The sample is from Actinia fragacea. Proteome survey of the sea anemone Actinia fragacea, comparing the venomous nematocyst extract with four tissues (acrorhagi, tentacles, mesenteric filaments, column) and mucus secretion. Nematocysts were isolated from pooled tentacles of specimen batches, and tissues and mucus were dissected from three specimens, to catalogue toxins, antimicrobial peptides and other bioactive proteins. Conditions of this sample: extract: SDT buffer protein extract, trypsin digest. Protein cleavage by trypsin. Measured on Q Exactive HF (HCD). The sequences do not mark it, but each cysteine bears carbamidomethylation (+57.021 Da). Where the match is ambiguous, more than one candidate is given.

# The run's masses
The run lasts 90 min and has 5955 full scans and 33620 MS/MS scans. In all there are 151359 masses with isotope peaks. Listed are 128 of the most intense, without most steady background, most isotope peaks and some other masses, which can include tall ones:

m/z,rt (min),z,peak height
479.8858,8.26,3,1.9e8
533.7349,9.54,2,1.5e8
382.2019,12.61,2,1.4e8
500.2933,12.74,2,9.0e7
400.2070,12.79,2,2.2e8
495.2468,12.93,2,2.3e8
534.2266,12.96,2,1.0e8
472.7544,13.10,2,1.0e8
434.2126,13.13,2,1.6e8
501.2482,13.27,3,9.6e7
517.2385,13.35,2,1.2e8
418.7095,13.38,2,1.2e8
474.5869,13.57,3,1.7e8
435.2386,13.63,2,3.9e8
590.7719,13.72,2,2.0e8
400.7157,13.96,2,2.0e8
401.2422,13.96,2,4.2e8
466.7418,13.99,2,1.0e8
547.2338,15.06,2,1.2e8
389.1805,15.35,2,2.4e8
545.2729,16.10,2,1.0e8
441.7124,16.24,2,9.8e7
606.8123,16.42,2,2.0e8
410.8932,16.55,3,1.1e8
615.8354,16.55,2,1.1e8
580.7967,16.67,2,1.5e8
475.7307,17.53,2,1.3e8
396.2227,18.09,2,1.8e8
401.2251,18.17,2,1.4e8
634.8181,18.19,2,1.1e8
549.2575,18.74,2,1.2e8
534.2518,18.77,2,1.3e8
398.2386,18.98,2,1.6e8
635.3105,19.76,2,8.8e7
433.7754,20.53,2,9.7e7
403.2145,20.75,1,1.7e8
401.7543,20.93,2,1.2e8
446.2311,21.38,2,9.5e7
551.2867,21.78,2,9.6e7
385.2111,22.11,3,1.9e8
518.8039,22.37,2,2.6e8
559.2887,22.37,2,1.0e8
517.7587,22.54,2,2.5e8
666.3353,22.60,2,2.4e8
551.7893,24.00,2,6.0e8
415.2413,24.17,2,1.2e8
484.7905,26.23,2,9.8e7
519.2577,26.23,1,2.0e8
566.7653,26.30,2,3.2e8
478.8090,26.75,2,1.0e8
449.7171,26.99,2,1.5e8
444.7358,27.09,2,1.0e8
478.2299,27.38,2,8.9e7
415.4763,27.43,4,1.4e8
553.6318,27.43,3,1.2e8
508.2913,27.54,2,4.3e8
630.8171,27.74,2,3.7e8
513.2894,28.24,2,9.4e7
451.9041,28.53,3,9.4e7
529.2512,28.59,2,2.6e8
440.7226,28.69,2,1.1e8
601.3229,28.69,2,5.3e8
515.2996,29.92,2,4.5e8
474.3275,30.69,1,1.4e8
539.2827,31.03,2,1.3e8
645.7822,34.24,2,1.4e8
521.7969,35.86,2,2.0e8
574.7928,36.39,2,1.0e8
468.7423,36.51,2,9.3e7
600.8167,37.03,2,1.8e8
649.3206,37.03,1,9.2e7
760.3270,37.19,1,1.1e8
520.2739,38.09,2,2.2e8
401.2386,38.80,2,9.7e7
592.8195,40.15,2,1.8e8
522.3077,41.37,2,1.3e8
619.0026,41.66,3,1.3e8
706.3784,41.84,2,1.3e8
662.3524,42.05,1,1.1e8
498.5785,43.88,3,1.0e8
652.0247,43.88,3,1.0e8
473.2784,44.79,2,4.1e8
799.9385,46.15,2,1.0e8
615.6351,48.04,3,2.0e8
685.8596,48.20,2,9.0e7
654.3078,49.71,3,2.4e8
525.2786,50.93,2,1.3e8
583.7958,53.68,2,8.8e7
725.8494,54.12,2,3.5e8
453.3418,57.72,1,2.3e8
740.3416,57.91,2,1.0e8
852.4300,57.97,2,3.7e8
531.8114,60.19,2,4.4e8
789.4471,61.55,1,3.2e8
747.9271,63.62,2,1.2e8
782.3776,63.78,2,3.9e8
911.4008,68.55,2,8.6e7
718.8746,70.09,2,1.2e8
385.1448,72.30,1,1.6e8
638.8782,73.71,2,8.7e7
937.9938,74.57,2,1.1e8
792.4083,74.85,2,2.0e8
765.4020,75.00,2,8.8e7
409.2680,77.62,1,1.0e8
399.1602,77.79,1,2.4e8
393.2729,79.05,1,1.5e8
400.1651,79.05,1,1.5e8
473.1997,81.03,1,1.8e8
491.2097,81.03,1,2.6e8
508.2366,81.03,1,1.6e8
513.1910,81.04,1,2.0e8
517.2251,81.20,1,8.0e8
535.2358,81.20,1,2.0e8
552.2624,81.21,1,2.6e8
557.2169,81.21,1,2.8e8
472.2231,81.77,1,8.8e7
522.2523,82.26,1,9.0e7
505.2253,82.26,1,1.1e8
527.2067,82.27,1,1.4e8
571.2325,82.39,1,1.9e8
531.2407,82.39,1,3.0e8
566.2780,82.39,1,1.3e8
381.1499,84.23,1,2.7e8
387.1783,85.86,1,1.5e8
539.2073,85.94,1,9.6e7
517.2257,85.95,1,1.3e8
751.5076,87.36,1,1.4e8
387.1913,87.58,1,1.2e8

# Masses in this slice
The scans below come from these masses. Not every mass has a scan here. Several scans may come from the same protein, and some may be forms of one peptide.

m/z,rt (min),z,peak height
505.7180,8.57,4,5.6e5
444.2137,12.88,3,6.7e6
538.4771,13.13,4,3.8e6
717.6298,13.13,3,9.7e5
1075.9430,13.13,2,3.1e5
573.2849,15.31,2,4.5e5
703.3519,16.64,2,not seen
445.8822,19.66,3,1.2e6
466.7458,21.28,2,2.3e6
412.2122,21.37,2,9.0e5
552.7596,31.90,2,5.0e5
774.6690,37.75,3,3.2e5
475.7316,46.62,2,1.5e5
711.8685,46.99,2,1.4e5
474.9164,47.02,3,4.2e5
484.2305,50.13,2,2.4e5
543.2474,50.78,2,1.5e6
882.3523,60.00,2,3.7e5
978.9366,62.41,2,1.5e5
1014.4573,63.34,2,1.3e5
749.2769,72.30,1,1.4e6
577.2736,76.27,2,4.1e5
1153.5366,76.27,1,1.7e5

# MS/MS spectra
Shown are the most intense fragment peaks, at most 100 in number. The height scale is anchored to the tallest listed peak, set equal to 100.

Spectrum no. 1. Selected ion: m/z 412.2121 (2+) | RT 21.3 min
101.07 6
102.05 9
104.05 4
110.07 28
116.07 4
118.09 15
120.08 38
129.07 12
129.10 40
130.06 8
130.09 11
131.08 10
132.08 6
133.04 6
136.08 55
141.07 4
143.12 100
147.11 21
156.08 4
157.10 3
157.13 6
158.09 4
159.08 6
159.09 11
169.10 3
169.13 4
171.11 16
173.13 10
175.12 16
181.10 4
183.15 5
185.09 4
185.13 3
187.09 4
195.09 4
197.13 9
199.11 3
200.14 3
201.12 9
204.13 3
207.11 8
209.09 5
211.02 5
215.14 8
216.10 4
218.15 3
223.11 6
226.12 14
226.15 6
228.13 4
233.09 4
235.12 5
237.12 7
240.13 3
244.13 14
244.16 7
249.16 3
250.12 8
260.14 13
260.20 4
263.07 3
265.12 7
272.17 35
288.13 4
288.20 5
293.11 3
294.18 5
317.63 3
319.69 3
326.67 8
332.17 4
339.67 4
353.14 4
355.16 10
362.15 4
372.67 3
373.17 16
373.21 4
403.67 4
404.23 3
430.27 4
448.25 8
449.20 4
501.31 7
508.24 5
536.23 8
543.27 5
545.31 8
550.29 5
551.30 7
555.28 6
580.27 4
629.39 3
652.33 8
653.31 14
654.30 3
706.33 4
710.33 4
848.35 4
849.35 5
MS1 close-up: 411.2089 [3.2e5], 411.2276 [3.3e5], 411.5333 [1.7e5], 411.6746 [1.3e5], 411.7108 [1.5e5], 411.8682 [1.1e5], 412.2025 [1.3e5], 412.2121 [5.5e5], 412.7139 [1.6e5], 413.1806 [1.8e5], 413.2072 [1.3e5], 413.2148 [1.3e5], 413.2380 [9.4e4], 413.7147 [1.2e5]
Peptide matches: unidentified

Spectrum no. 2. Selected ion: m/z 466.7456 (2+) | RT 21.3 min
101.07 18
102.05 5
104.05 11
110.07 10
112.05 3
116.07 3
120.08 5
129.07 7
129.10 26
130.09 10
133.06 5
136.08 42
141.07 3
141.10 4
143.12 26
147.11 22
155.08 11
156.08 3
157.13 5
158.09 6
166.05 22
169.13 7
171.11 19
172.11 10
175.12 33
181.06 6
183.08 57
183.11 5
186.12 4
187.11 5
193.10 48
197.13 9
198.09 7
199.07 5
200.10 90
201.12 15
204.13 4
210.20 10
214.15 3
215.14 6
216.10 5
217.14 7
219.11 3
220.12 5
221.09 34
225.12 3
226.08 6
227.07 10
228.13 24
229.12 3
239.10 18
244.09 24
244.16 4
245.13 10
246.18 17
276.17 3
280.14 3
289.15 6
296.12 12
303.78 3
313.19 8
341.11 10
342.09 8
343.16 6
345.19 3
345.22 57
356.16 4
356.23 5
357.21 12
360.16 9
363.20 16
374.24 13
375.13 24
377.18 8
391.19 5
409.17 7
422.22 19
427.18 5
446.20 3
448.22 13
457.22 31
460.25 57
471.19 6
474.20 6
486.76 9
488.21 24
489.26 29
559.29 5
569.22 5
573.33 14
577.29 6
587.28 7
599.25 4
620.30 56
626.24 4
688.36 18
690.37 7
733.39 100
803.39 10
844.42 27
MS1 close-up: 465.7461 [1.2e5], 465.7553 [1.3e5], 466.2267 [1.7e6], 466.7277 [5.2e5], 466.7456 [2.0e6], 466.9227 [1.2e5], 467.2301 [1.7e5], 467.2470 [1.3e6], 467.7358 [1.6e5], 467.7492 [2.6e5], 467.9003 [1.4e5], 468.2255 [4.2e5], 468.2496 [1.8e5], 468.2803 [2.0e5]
Peptide matches:
#1 AQLMDQVK	95%
Protein: Mitochondrial import inner membrane translocase subunit (LOC116303944, A0A6P8IT84, Actinia tenebrosa)
Annotation: 147.11: y1; 246.18: y2; 374.24: y3; 489.26: y4; 620.30: y5; 733.39: y6; 200.10: b2; 313.19: b3; 129.10: y1-H2O; 130.09: y1-NH3; 356.23: y3-H2O; 357.21: y3-NH3; 844.42: y7-NH3; 422.22: y7-H2O^2+; 183.08: b2-NH3; 172.11: a2; 343.16: internal DQV; 360.16: internal LMD; 375.13: internal MDQ; 474.20: internal MDQV; 488.21: internal QLMD; 101.07: immonium Q; 104.05: immonium M

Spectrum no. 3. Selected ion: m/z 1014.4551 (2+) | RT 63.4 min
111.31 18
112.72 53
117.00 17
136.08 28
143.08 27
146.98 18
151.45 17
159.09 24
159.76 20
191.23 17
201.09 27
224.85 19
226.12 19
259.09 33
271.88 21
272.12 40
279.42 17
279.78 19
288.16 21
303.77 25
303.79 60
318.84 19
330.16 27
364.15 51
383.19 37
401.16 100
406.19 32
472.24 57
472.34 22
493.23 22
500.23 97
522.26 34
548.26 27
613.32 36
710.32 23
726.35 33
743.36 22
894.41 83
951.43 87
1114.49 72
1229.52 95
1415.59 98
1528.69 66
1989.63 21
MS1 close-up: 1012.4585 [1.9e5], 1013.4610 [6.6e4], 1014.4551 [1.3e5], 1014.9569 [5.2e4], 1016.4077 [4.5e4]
Peptide matches:
#1 AAEEVIWDYGPSGMNNFK	99%
Protein: Hephaestin-like protein isoform X1 (LOC116308768, A0A6P8J5W3, Actinia tenebrosa)
Annotation: 522.26: y4; 710.32: y6; 894.41: y8; 951.43: y9; 1114.49: y10; 1229.52: y11; 1415.59: y12; 1528.69: y13; 143.08: b2; 272.12: b3; 401.16: b4; 500.23: b5; 613.32: b6; 472.24: a5; 201.09: internal AE; 259.09: internal EE; 136.08: immonium Y; 159.09: immonium W

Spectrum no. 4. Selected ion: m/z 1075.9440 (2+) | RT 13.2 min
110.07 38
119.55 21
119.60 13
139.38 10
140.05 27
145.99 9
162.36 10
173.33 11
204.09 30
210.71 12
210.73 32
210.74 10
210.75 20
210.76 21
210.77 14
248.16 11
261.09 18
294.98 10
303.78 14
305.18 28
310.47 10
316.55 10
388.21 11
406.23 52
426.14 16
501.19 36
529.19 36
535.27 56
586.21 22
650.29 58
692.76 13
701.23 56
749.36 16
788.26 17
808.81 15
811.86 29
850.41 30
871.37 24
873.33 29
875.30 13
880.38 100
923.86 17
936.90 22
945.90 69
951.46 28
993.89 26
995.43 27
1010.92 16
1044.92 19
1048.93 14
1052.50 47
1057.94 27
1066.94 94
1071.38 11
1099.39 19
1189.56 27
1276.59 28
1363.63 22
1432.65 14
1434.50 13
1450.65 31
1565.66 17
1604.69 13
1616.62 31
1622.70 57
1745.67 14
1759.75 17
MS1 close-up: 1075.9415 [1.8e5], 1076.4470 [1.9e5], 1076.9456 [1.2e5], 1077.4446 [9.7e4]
Peptide matches:
#1 MEMHGDSSSHTTTVDETGTK	99%
Protein: Small ribosomal subunit protein eS1 (LOC116287354, A0A6P8H362, Actinia tenebrosa)
Annotation: 248.16: y2; 305.18: y3; 406.23: y4; 535.27: y5; 650.29: y6; 749.36: y7; 850.41: y8; 951.46: y9; 1052.50: y10; 1189.56: y11; 1276.59: y12; 1363.63: y13; 1450.65: y14; 1622.70: y16; 811.86: y16^2+; 1759.75: y17; 880.38: y17^2+; 945.90: y18^2+; 261.09: b2; 529.19: b4; 586.21: b5; 701.23: b6; 788.26: b7; 875.30: b8; 1099.39: b10; 1616.62: b15; 808.81: b15^2+; 1745.67: b16; 873.33: b16^2+; 923.86: b17^2+; 388.21: y4-H2O; 1432.65: y14-H2O; 1604.69: y16-H2O; 871.37: y17-H2O^2+; 936.90: y18-H2O^2+; 692.76: b13-H2O^2+; 993.89: b19-H2O^2+; 501.19: a4; 1071.38: a10; 1066.94: parent-H2O^2+; 110.07: immonium H

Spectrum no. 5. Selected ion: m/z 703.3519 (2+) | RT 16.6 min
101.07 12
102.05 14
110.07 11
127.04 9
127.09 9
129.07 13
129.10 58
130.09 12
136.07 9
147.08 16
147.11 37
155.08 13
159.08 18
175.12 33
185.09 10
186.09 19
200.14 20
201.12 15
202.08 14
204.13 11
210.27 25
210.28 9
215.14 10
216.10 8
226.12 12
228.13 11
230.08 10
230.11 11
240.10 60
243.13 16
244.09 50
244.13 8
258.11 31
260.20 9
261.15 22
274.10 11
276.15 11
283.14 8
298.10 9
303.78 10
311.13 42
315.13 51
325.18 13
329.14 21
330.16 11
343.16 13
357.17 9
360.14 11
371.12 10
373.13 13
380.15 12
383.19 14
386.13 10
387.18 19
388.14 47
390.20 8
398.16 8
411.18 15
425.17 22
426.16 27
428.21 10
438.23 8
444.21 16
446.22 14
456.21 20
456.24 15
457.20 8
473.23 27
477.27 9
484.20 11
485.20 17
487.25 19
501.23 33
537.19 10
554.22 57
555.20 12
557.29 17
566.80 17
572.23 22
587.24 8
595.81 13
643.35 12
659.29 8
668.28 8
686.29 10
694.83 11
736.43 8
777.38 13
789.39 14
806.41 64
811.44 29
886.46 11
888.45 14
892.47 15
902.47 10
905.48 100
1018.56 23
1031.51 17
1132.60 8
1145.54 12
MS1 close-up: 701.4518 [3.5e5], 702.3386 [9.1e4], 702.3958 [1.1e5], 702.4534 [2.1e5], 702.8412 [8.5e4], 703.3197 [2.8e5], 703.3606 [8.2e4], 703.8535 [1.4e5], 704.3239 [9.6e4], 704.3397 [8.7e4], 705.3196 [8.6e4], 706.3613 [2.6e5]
Peptide matches:
#1 TGDNIVYRPENK	99%
Protein: Endoplasmic reticulum resident protein 44-like (LOC116306711, A0A6P8IZQ9, Actinia tenebrosa)
Annotation: 147.11: y1; 261.15: y2; 390.20: y3; 487.25: y4; 643.35: y5; 806.41: y6; 905.48: y7; 1018.56: y8; 1132.60: y9; 566.80: y9^2+; 159.08: b2; 274.10: b3; 388.14: b4; 501.23: b5; 1145.54: b10; 129.10: y1-H2O; 130.09: y1-NH3; 244.13: y2-NH3; 789.39: y6-NH3; 888.45: y7-NH3; 371.12: b4-NH3; 484.20: b5-NH3; 473.23: a5; 694.83: parent-NH3^2+; 343.16: internal DNI; 102.05: immonium E; 136.07: immonium Y

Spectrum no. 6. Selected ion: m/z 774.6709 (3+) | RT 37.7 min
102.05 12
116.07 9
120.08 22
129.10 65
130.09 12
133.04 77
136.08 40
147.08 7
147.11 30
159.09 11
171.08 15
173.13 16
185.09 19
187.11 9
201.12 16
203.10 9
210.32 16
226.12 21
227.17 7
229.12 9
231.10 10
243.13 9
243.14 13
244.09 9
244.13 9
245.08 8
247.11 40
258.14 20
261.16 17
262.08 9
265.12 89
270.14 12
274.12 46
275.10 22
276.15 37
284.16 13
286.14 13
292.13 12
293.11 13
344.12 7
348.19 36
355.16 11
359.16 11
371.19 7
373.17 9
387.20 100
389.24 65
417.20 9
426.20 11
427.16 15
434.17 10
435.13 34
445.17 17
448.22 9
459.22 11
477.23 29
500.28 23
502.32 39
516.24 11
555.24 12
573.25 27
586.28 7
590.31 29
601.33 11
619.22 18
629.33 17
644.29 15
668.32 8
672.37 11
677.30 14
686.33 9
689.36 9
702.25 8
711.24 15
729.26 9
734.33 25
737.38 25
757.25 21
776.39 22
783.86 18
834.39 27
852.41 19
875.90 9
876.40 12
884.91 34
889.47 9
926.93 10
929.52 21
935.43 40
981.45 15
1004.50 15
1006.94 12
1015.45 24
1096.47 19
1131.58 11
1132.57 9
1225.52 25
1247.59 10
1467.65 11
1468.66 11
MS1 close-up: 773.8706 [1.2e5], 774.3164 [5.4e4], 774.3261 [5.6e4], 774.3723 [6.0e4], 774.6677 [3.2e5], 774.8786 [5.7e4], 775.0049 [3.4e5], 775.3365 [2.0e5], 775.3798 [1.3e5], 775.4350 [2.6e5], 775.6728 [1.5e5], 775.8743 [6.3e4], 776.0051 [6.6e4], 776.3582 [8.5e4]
Peptide matches:
#1 EYCTTTVNKEDEDFLESNK	99%
Protein: Hephaestin-like protein isoform X1 (LOC116308768, A0A6P8J5W3, Actinia tenebrosa)
Annotation: 147.11: y1; 261.16: y2; 348.19: y3; 477.23: y4; 590.31: y5; 737.38: y6; 852.41: y7; 981.45: y8; 1096.47: y9; 1225.52: y10; 677.30: y11^2+; 1467.65: y12; 734.33: y12^2+; 783.86: y13^2+; 834.39: y14^2+; 884.91: y15^2+; 935.43: y16^2+; 1015.45: y17^2+; 293.11: b2; 129.10: y1-H2O; 130.09: y1-NH3; 243.14: y2-H2O; 244.13: y2-NH3; 459.22: y4-H2O; 875.90: y15-H2O^2+; 876.40: y15-NH3^2+; 926.93: y16-NH3^2+; 1006.94: y17-NH3^2+; 275.10: b2-H2O; 435.13: b3-H2O; 102.05: a1; 265.12: a2; 355.16: internal KED-H2O; 373.17: internal KED; 120.08: immonium F; 133.04: immonium C(cam); 136.08: immonium Y; 1468.66: y12 M+1

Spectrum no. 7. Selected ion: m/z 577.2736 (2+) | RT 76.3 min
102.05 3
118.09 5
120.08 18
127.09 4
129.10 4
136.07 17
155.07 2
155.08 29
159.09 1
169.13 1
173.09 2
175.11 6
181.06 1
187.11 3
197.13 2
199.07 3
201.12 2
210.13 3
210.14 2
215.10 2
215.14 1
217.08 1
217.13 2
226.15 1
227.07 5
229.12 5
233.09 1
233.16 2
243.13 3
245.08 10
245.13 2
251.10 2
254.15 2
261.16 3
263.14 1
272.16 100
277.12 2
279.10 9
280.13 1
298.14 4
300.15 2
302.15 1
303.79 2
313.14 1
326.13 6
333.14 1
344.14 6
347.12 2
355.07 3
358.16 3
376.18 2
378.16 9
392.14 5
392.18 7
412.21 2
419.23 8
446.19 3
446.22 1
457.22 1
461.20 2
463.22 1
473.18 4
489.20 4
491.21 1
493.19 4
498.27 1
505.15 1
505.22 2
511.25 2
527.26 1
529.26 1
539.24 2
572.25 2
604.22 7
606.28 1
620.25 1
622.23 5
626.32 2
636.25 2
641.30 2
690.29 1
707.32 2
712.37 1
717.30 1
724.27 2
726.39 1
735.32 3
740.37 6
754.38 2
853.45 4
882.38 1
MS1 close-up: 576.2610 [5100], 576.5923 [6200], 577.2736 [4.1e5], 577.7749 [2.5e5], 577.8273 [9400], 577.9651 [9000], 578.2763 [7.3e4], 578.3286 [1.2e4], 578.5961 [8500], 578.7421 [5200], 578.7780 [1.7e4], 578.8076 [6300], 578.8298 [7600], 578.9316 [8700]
Peptide matches:
#1 EDVYDLFPGV	99%
Protein: Hephaestin-like protein isoform X1 (LOC116308768, A0A6P8J5W3, Actinia tenebrosa)
Annotation: 118.09: y1; 175.11: y2; 272.16: y3; 419.23: y4; 245.08: b2; 344.14: b3; 622.23: b5; 735.32: b6; 882.38: b7; 254.15: y3-H2O; 227.07: b2-H2O; 326.13: b3-H2O; 489.20: b4-H2O; 604.22: b5-H2O; 717.30: b6-H2O; 102.05: a1; 217.08: a2; 707.32: a6; 127.09: internal PG-CO; 155.08: internal PG; 187.11: internal DV-CO; 201.12: internal DL-CO; 215.10: internal DV; 217.13: internal FP-CO; 229.12: internal DL; 233.16: internal LF-CO; 245.13: internal FP; 251.10: internal YD-CO; 261.16: internal LF; 263.14: internal VY; 279.10: internal YD; 302.15: internal FPG; 376.18: internal DLF; 378.16: internal DVY; 392.18: internal YDL; 493.19: internal DVYD; 539.24: internal YDLF; 120.08: immonium F; 136.07: immonium Y

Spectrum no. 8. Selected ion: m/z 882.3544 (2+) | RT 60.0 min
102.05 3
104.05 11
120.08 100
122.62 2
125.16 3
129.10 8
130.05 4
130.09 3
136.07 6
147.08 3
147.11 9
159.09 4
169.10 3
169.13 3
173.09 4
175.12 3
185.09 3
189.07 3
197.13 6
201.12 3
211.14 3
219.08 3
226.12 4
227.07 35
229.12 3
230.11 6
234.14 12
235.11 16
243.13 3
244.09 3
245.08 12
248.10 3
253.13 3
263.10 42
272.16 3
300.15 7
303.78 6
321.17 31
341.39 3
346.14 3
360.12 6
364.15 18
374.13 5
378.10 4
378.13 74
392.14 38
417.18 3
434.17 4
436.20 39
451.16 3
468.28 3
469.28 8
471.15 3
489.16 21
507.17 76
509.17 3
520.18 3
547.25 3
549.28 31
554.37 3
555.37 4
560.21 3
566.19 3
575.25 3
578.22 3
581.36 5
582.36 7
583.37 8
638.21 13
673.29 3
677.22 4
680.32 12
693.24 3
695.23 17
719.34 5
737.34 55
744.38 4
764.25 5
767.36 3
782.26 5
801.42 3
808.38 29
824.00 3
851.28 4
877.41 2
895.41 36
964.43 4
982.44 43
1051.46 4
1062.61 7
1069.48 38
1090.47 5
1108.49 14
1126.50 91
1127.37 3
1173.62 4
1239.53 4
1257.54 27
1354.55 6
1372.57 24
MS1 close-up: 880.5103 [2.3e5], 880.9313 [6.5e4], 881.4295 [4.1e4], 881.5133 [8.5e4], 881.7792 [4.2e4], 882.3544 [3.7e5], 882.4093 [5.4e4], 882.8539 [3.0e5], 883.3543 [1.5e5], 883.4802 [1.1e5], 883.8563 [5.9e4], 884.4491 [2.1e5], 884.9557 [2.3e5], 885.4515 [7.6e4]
Peptide matches:
#1 (+42.01)-SDFDMGSSSAGMLDSSK	99%
Protein: Mitochondrial import inner membrane translocase subunit (LOC116303944, A0A6P8IT84, Actinia tenebrosa)
Annotation: 147.11: y1; 234.14: y2; 321.17: y3; 436.20: y4; 549.28: y5; 680.32: y6; 737.34: y7; 808.38: y8; 895.41: y9; 982.44: y10; 1069.48: y11; 1126.50: y12; 1257.54: y13; 1372.57: y14; 130.05: b1; 245.08: b2; 392.14: b3; 507.17: b4; 638.21: b5; 695.23: b6; 782.26: b7; 129.10: y1-H2O; 130.09: y1-NH3; 719.34: y7-H2O; 877.41: y9-H2O; 964.43: y10-H2O; 1051.46: y11-H2O; 1108.49: y12-H2O; 1239.53: y13-H2O; 1354.55: y14-H2O; 227.07: b2-H2O; 374.13: b3-H2O; 489.16: b4-H2O; 677.22: b6-H2O; 764.25: b7-H2O; 851.28: b8-H2O; 102.05: a1; 364.15: a3; 189.07: internal MG; 201.12: internal LD-CO; 229.12: internal LD; 235.11: internal DF-CO; 263.10: internal DF; 378.13: internal DFD; 417.18: internal GMLD; 451.16: internal FDMG; 509.17: internal DFDM; 104.05: immonium M; 120.08: immonium F

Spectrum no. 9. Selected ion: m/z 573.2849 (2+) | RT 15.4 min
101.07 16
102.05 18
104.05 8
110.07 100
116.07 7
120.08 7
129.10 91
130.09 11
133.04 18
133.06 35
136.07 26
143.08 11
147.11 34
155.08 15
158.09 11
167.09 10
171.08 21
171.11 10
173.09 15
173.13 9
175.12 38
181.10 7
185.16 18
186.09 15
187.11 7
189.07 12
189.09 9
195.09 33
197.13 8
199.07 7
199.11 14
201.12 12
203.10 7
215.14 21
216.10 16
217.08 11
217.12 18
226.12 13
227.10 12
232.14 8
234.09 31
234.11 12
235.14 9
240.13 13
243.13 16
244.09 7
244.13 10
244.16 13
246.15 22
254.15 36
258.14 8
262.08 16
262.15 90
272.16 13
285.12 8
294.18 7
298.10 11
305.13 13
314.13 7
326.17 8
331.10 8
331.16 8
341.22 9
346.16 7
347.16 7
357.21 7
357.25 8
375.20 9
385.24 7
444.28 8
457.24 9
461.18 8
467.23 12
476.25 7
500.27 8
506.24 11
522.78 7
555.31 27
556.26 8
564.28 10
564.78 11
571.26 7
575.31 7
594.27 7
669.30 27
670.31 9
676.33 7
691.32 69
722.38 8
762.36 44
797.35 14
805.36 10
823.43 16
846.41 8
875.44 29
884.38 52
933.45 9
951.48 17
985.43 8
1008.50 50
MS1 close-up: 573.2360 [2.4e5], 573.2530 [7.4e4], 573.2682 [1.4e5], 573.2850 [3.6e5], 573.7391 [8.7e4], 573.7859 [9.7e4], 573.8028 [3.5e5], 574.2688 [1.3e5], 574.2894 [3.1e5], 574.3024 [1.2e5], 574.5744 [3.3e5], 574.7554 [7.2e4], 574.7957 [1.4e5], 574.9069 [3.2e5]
Peptide matches:
#1 HGQTFVVDSR	99%
Protein: Hephaestin-like protein isoform X1 (LOC116308768, A0A6P8J5W3, Actinia tenebrosa)
Annotation: 175.12: y1; 262.15: y2; 476.25: y4; 575.31: y5; 722.38: y6; 823.43: y7; 951.48: y8; 1008.50: y9; 195.09: b2; 571.26: b5; 158.09: y1-NH3; 305.13: b3-H2O; 167.09: a2; 564.28: parent-H2O^2+; 101.07: immonium Q; 110.07: immonium H; 120.08: immonium F; 564.78: parent-H2O^2+ M+1

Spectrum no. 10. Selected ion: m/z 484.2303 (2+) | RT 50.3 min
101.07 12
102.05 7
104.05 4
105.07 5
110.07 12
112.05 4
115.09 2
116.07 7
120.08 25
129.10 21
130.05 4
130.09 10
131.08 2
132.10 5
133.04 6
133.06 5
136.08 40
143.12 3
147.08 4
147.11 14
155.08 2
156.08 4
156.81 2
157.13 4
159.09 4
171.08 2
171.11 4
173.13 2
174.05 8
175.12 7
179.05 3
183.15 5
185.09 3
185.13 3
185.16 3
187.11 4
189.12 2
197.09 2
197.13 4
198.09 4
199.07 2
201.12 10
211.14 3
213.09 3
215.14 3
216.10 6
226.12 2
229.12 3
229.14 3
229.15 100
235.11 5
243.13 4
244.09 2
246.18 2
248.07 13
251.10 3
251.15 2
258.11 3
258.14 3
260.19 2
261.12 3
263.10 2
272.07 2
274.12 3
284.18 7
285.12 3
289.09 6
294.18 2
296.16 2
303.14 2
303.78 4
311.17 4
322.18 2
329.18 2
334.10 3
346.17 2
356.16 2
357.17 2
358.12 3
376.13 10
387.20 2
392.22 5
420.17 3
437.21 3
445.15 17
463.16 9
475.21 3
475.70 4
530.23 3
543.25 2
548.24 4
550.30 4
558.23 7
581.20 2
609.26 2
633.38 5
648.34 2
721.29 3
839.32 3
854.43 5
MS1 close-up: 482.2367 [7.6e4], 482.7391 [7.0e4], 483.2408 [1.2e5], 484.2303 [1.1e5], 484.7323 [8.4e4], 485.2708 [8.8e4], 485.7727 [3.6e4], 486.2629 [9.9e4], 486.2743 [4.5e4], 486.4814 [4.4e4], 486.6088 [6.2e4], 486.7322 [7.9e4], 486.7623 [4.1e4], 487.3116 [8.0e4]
Peptide matches:
#1 SCQSIYPL	99%
Protein: Small ribosomal subunit protein eS1 (LOC116287354, A0A6P8H362, Actinia tenebrosa)
Annotation: 132.10: y1; 229.15: y2; 392.22: y3; 248.07: b2; 376.13: b3; 463.16: b4; 211.14: y2-H2O; 358.12: b3-H2O; 445.15: b4-H2O; 558.23: b5-H2O; 721.29: b6-H2O; 311.17: internal QSI-H2O; 329.18: internal QSI; 101.07: immonium Q; 133.04: immonium C(cam); 136.08: immonium Y

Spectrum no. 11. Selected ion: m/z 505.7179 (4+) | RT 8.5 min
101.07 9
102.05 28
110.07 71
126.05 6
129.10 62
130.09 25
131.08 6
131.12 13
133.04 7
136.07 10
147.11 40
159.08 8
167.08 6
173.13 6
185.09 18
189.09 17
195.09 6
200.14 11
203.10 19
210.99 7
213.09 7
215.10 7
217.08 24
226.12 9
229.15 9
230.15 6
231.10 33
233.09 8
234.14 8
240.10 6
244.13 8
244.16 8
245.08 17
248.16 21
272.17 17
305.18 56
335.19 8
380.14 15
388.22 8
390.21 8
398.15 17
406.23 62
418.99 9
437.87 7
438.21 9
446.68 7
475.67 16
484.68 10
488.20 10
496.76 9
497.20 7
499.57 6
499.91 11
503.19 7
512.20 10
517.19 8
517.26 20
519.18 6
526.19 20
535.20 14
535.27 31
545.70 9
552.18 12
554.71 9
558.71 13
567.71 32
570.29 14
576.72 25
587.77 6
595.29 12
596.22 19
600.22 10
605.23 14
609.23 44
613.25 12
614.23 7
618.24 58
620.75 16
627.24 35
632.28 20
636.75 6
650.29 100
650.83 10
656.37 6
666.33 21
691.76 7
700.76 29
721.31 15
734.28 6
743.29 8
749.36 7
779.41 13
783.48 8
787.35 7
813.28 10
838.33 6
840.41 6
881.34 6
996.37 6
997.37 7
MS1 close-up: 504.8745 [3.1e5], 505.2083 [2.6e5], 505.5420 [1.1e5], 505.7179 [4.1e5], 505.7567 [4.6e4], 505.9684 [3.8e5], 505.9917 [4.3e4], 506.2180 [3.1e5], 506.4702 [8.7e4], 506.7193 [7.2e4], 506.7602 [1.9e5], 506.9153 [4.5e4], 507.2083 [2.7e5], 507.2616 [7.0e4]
Against scan 4, the neutral mass is about 131.03 Da lighter. The peaks in common include that scan's y2, y3, y4, y5, y6 and y7. Shifted by that mass, divided by the ion's charge: that scan's b4 to 398.15 (b3 here), b15^2+ to 743.29 (b14^2+ here).
Peptide matches:
#1 EMHGDSSSHTTTVDETGTK	99%
Protein: Small ribosomal subunit protein eS1 (LOC116287354, A0A6P8H362, Actinia tenebrosa)
Annotation: 147.11: y1; 248.16: y2; 305.18: y3; 406.23: y4; 535.27: y5; 650.29: y6; 749.36: y7; 595.29: y11^2+; 398.15: b3; 484.68: b9^2+; 535.20: b10^2+; 743.29: b14^2+; 129.10: y1-H2O; 130.09: y1-NH3; 230.15: y2-H2O; 388.22: y4-H2O; 517.26: y5-H2O; 632.28: y6-H2O; 380.14: b3-H2O; 552.18: b5-H2O; 813.28: b8-H2O; 475.67: b9-H2O^2+; 526.19: b10-H2O^2+; 576.72: b11-H2O^2+; 627.24: b12-H2O^2+; 734.28: b14-H2O^2+; 102.05: a1; 233.09: a2; 131.08: internal TG-CO; 159.08: internal TG; 185.09: internal TT-H2O; 195.09: internal HG; 203.10: internal TT; 213.09: internal ET-H2O; 215.10: internal VD; 217.08: internal DE-CO; 231.10: internal ET; 245.08: internal DE; 110.07: immonium H

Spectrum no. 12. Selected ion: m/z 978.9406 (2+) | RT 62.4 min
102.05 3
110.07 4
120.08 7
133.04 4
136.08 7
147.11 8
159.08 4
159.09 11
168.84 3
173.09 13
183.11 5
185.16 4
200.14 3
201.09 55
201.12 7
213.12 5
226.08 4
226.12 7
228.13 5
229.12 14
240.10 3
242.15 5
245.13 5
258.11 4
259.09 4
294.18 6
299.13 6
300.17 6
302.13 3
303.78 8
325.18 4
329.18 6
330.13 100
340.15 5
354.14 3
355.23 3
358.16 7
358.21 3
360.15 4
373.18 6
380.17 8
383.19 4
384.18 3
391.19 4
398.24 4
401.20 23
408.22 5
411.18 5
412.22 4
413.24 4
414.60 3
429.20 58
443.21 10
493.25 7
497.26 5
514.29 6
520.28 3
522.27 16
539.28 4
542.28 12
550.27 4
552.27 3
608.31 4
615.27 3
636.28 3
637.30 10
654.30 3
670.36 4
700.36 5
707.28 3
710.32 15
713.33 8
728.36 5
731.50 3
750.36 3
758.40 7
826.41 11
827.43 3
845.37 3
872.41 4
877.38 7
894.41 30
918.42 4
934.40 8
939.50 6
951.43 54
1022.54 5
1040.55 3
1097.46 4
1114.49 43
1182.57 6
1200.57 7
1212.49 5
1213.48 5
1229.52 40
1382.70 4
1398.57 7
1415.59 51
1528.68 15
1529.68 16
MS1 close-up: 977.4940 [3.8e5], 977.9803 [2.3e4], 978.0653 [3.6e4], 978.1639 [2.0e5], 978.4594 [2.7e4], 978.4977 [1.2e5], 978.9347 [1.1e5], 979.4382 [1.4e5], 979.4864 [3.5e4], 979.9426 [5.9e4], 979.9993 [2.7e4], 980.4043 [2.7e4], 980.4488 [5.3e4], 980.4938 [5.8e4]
Against scan 3, the neutral mass is about 71.03 Da lighter. The peaks in common include that scan's y4, y6, y8, y9, y10, y11, y12 and y13. Shifted by that mass: scan 3's b4 to 330.13 (b3 here), b5 to 429.20 (b4 here), b6 to 542.28 (b5 here).
Peptide matches:
#1 AEEVIWDYGPSGMNNFK	99%
Protein: Hephaestin-like protein isoform X1 (LOC116308768, A0A6P8J5W3, Actinia tenebrosa)
Annotation: 147.11: y1; 294.18: y2; 408.22: y3; 522.27: y4; 710.32: y6; 894.41: y8; 951.43: y9; 1114.49: y10; 1229.52: y11; 1415.59: y12; 1528.68: y13; 201.09: b2; 330.13: b3; 429.20: b4; 542.28: b5; 728.36: b6; 391.19: y3-NH3; 636.28: y5-NH3; 877.38: y8-NH3; 934.40: y9-NH3; 1097.46: y10-NH3; 1212.49: y11-NH3; 1398.57: y12-NH3; 411.18: b4-H2O; 173.09: a2; 302.13: a3; 401.20: a4; 700.36: a6; 201.12: internal EV-CO; 229.12: internal EV; 259.09: internal EE; 299.13: internal GPSG; 300.17: internal IW; 340.15: internal EEV-H2O; 358.16: internal EEV; 102.05: immonium E; 120.08: immonium F; 136.08: immonium Y; 159.09: immonium W; 1529.68: y13 M+1

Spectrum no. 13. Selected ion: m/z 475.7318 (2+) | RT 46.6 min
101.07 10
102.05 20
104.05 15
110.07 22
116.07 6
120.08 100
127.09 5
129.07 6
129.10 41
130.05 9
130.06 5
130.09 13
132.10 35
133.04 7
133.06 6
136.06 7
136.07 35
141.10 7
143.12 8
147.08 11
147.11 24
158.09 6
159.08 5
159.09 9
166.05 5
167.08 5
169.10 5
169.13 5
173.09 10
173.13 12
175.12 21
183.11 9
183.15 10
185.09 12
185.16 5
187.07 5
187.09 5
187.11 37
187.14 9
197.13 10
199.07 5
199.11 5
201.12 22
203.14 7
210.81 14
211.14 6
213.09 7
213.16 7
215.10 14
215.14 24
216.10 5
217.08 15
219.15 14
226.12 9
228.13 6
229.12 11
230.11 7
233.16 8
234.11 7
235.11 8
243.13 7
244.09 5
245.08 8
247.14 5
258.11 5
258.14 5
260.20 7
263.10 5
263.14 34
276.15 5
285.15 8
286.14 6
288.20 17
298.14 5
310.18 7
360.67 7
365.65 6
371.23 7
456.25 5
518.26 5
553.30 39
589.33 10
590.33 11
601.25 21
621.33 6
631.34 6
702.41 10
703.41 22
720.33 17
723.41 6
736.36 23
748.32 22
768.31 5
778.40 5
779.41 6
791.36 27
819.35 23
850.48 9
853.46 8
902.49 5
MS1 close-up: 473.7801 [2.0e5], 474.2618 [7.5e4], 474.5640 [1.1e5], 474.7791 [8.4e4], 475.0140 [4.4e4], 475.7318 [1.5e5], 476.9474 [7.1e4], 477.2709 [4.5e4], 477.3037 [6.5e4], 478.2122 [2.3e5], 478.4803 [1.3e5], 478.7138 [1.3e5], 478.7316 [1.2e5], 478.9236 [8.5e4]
Peptide matches:
#1 DVDRDFAL	95%
Protein: Hephaestin-like protein isoform X1 (LOC116308768, A0A6P8J5W3, Actinia tenebrosa)
Annotation: 132.10: y1; 203.14: y2; 621.33: y5; 736.36: y6; 215.10: b2; 601.25: b5; 748.32: b6; 819.35: b7; 235.11: b4-NH3^2+; 187.11: a2; 720.33: a6; 791.36: a7; 120.08: immonium F

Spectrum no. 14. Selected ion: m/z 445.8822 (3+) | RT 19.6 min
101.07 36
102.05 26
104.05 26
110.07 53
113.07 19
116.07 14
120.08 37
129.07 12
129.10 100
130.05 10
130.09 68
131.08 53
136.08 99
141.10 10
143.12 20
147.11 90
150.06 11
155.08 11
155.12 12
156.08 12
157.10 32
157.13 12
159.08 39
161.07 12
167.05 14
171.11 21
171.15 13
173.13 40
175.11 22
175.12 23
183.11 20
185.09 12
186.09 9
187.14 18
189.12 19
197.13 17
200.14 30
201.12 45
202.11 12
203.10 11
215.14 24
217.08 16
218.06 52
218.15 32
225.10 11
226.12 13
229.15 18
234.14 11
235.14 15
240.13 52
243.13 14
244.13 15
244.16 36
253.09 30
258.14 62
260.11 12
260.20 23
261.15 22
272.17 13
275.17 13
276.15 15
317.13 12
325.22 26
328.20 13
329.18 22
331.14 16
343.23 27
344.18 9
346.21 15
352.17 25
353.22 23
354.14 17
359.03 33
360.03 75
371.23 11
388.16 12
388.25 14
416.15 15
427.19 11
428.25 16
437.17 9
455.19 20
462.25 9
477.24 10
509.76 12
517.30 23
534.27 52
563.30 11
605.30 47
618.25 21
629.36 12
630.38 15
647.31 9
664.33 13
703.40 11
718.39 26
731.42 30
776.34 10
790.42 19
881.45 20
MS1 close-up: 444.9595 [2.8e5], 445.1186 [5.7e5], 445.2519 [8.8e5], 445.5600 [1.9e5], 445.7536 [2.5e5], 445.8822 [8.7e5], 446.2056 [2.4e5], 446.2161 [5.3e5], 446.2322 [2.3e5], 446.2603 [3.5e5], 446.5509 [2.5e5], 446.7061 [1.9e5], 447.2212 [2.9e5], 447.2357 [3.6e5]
Peptide matches:
#1 TTDHYLAGMQAK	99%
Protein: Hephaestin-like protein isoform X1 (LOC116308768, A0A6P8J5W3, Actinia tenebrosa)
Annotation: 147.11: y1; 218.15: y2; 346.21: y3; 477.24: y4; 534.27: y5; 605.30: y6; 718.39: y7; 881.45: y8; 509.76: y9^2+; 203.10: b2; 455.19: b4; 618.25: b5; 129.10: y1-H2O; 130.09: y1-NH3; 200.14: y2-H2O; 201.12: y2-NH3; 328.20: y3-H2O; 329.18: y3-NH3; 185.09: b2-H2O; 437.17: b4-H2O; 175.11: a2; 427.19: a4; 260.11: internal AGM; 317.13: internal GMQ; 331.14: internal MQA; 354.14: internal TDH; 388.16: internal AGMQ; 416.15: internal DHY; 101.07: immonium Q; 104.05: immonium M; 110.07: immonium H; 136.08: immonium Y

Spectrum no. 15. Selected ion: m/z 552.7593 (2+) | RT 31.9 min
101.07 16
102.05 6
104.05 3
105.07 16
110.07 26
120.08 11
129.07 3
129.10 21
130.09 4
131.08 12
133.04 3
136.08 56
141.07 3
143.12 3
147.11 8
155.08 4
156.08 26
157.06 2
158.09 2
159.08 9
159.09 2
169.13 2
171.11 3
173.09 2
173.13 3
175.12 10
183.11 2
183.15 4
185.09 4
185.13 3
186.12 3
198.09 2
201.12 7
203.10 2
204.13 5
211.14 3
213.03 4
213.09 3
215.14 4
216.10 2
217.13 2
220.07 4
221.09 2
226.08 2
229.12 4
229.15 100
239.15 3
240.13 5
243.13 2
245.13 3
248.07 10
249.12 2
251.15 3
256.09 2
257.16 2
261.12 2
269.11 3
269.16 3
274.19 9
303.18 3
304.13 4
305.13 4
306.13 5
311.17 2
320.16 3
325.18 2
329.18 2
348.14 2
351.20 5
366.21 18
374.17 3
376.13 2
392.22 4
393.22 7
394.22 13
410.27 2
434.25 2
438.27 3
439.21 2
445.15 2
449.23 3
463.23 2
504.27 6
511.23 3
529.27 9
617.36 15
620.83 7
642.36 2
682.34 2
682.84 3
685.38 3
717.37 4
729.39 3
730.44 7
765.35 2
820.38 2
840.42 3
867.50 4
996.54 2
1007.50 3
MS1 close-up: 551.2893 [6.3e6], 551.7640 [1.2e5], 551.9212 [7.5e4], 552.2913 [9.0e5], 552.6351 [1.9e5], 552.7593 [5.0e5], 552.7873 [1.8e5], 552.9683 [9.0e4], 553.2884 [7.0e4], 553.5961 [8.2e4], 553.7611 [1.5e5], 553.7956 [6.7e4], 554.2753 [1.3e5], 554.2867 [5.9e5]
Against scan 10, this peptide measures about 137.06 Da heavier. Shared peaks include scan 10's b2 and b3. Shifted by that mass: scan 10's y1 to 269.16 (y2 here), y2 to 366.21 (y3 here), y3 to 529.27 (y4 here).
Peptide matches:
#1 SCQSIYPLH	99%
Protein: Small ribosomal subunit protein eS1 (LOC116287354, A0A6P8H362, Actinia tenebrosa)
Annotation: 156.08: y1; 269.16: y2; 366.21: y3; 529.27: y4; 642.36: y5; 729.39: y6; 248.07: b2; 376.13: b3; 251.15: y2-H2O; 840.42: y7-NH3; 445.15: b4-H2O; 220.07: a2; 311.17: internal QSI-H2O; 329.18: internal QSI; 101.07: immonium Q; 110.07: immonium H; 133.04: immonium C(cam); 136.08: immonium Y

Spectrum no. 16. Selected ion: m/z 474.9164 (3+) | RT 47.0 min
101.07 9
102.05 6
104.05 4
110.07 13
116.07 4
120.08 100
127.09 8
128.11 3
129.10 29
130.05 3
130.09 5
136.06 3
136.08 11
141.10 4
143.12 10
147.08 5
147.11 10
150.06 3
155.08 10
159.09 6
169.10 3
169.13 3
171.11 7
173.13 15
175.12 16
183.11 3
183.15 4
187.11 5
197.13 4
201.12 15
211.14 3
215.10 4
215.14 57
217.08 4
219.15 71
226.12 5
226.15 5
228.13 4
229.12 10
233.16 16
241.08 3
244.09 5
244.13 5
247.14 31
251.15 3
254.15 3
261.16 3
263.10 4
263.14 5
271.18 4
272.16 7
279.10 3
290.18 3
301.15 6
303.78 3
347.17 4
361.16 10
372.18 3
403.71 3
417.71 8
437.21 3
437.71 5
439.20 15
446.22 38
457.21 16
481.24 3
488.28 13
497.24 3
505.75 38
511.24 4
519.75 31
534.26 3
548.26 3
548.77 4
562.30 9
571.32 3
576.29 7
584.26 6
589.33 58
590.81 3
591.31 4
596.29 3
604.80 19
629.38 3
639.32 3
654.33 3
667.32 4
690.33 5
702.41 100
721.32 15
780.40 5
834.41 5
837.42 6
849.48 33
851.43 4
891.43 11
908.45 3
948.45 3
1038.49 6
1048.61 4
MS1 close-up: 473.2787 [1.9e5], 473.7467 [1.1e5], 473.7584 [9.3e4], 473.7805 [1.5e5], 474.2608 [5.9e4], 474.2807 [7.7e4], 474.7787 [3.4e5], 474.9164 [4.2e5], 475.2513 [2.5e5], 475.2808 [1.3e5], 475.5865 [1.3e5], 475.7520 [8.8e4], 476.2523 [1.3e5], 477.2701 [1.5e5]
Peptide matches:
#1 KDQPDHLGFLGPV	99%
Protein: Hephaestin-like protein isoform X1 (LOC116308768, A0A6P8J5W3, Actinia tenebrosa)
Annotation: 215.14: y2; 272.16: y3; 589.33: y6; 702.41: y7; 244.13: b2; 372.18: b3; 584.26: b5; 721.32: b6; 361.16: b6^2+; 834.41: b7; 417.71: b7^2+; 891.43: b8; 446.22: b8^2+; 1038.49: b9; 519.75: b9^2+; 576.29: b10^2+; 604.80: b11^2+; 197.13: y2-H2O; 254.15: y3-H2O; 226.12: b2-H2O; 437.21: b8-H2O^2+; 437.71: b8-NH3^2+; 511.24: b9-NH3^2+; 596.29: b11-NH3^2+; 127.09: internal GP-CO; 143.12: internal LG-CO; 155.08: internal GP; 171.11: internal LG; 233.16: internal FL-CO; 244.09: internal DQ; 251.15: internal HL; 261.16: internal FL; 667.32: internal PDHLGF; 101.07: immonium Q; 110.07: immonium H; 120.08: immonium F

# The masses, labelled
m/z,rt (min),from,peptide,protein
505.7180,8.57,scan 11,EMHGDSSSHTTTVDETGTK,Small ribosomal subunit protein eS1 (A0A6P8H362)
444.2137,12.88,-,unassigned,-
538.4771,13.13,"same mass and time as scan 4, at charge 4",MEMHGDSSSHTTTVDETGTK,Small ribosomal subunit protein eS1 (A0A6P8H362)
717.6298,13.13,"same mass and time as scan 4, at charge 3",MEMHGDSSSHTTTVDETGTK,Small ribosomal subunit protein eS1 (A0A6P8H362)
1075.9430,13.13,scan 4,MEMHGDSSSHTTTVDETGTK,Small ribosomal subunit protein eS1 (A0A6P8H362)
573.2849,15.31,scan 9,HGQTFVVDSR,Hephaestin-like protein isoform X1 (A0A6P8J5W3)
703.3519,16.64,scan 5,TGDNIVYRPENK,Endoplasmic reticulum resident protein 44-like (A0A6P8IZQ9)
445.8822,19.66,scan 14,TTDHYLAGMQAK,Hephaestin-like protein isoform X1 (A0A6P8J5W3)
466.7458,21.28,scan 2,AQLMDQVK,Mitochondrial import inner membrane translocase subunit (A0A6P8IT84)
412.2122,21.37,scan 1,unassigned,-
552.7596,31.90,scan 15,SCQSIYPLH,Small ribosomal subunit protein eS1 (A0A6P8H362)
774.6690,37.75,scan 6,EYCTTTVNKEDEDFLESNK,Hephaestin-like protein isoform X1 (A0A6P8J5W3)
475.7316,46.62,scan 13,DVDRDFAL,Hephaestin-like protein isoform X1 (A0A6P8J5W3)
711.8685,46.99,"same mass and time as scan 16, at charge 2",KDQPDHLGFLGPV,Hephaestin-like protein isoform X1 (A0A6P8J5W3)
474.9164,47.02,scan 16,KDQPDHLGFLGPV,Hephaestin-like protein isoform X1 (A0A6P8J5W3)
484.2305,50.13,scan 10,SCQSIYPL,Small ribosomal subunit protein eS1 (A0A6P8H362)
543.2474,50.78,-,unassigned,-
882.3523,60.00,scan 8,(+42.01)-SDFDMGSSSAGMLDSSK,Mitochondrial import inner membrane translocase subunit (A0A6P8IT84)
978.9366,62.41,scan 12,AEEVIWDYGPSGMNNFK,Hephaestin-like protein isoform X1 (A0A6P8J5W3)
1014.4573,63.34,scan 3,AAEEVIWDYGPSGMNNFK,Hephaestin-like protein isoform X1 (A0A6P8J5W3)
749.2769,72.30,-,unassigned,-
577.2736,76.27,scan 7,EDVYDLFPGV,Hephaestin-like protein isoform X1 (A0A6P8J5W3)
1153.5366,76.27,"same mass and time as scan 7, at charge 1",EDVYDLFPGV,Hephaestin-like protein isoform X1 (A0A6P8J5W3)

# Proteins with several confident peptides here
- Scans 2 and 8: 2 peptides of Mitochondrial import inner membrane translocase subunit (LOC116303944, A0A6P8IT84, Actinia tenebrosa). These scans cover residues 2-18 and 20-27 of its 96 residues.
- Scans 3, 6, 7, 9, 12, 13, 14 and 16: 8 peptides of Hephaestin-like protein isoform X1 (LOC116308768, A0A6P8J5W3, Actinia tenebrosa). These scans cover residues 318-327, 395-412, 455-467, 713-724, 939-946, 965-983 and 1039-1048 of its 1123 residues.
- Scans 4, 10, 11 and 15: 4 peptides of Small ribosomal subunit protein eS1 (LOC116287354, A0A6P8H362, Actinia tenebrosa). These scans cover residues 199-207 and 228-247 of its 261 residues.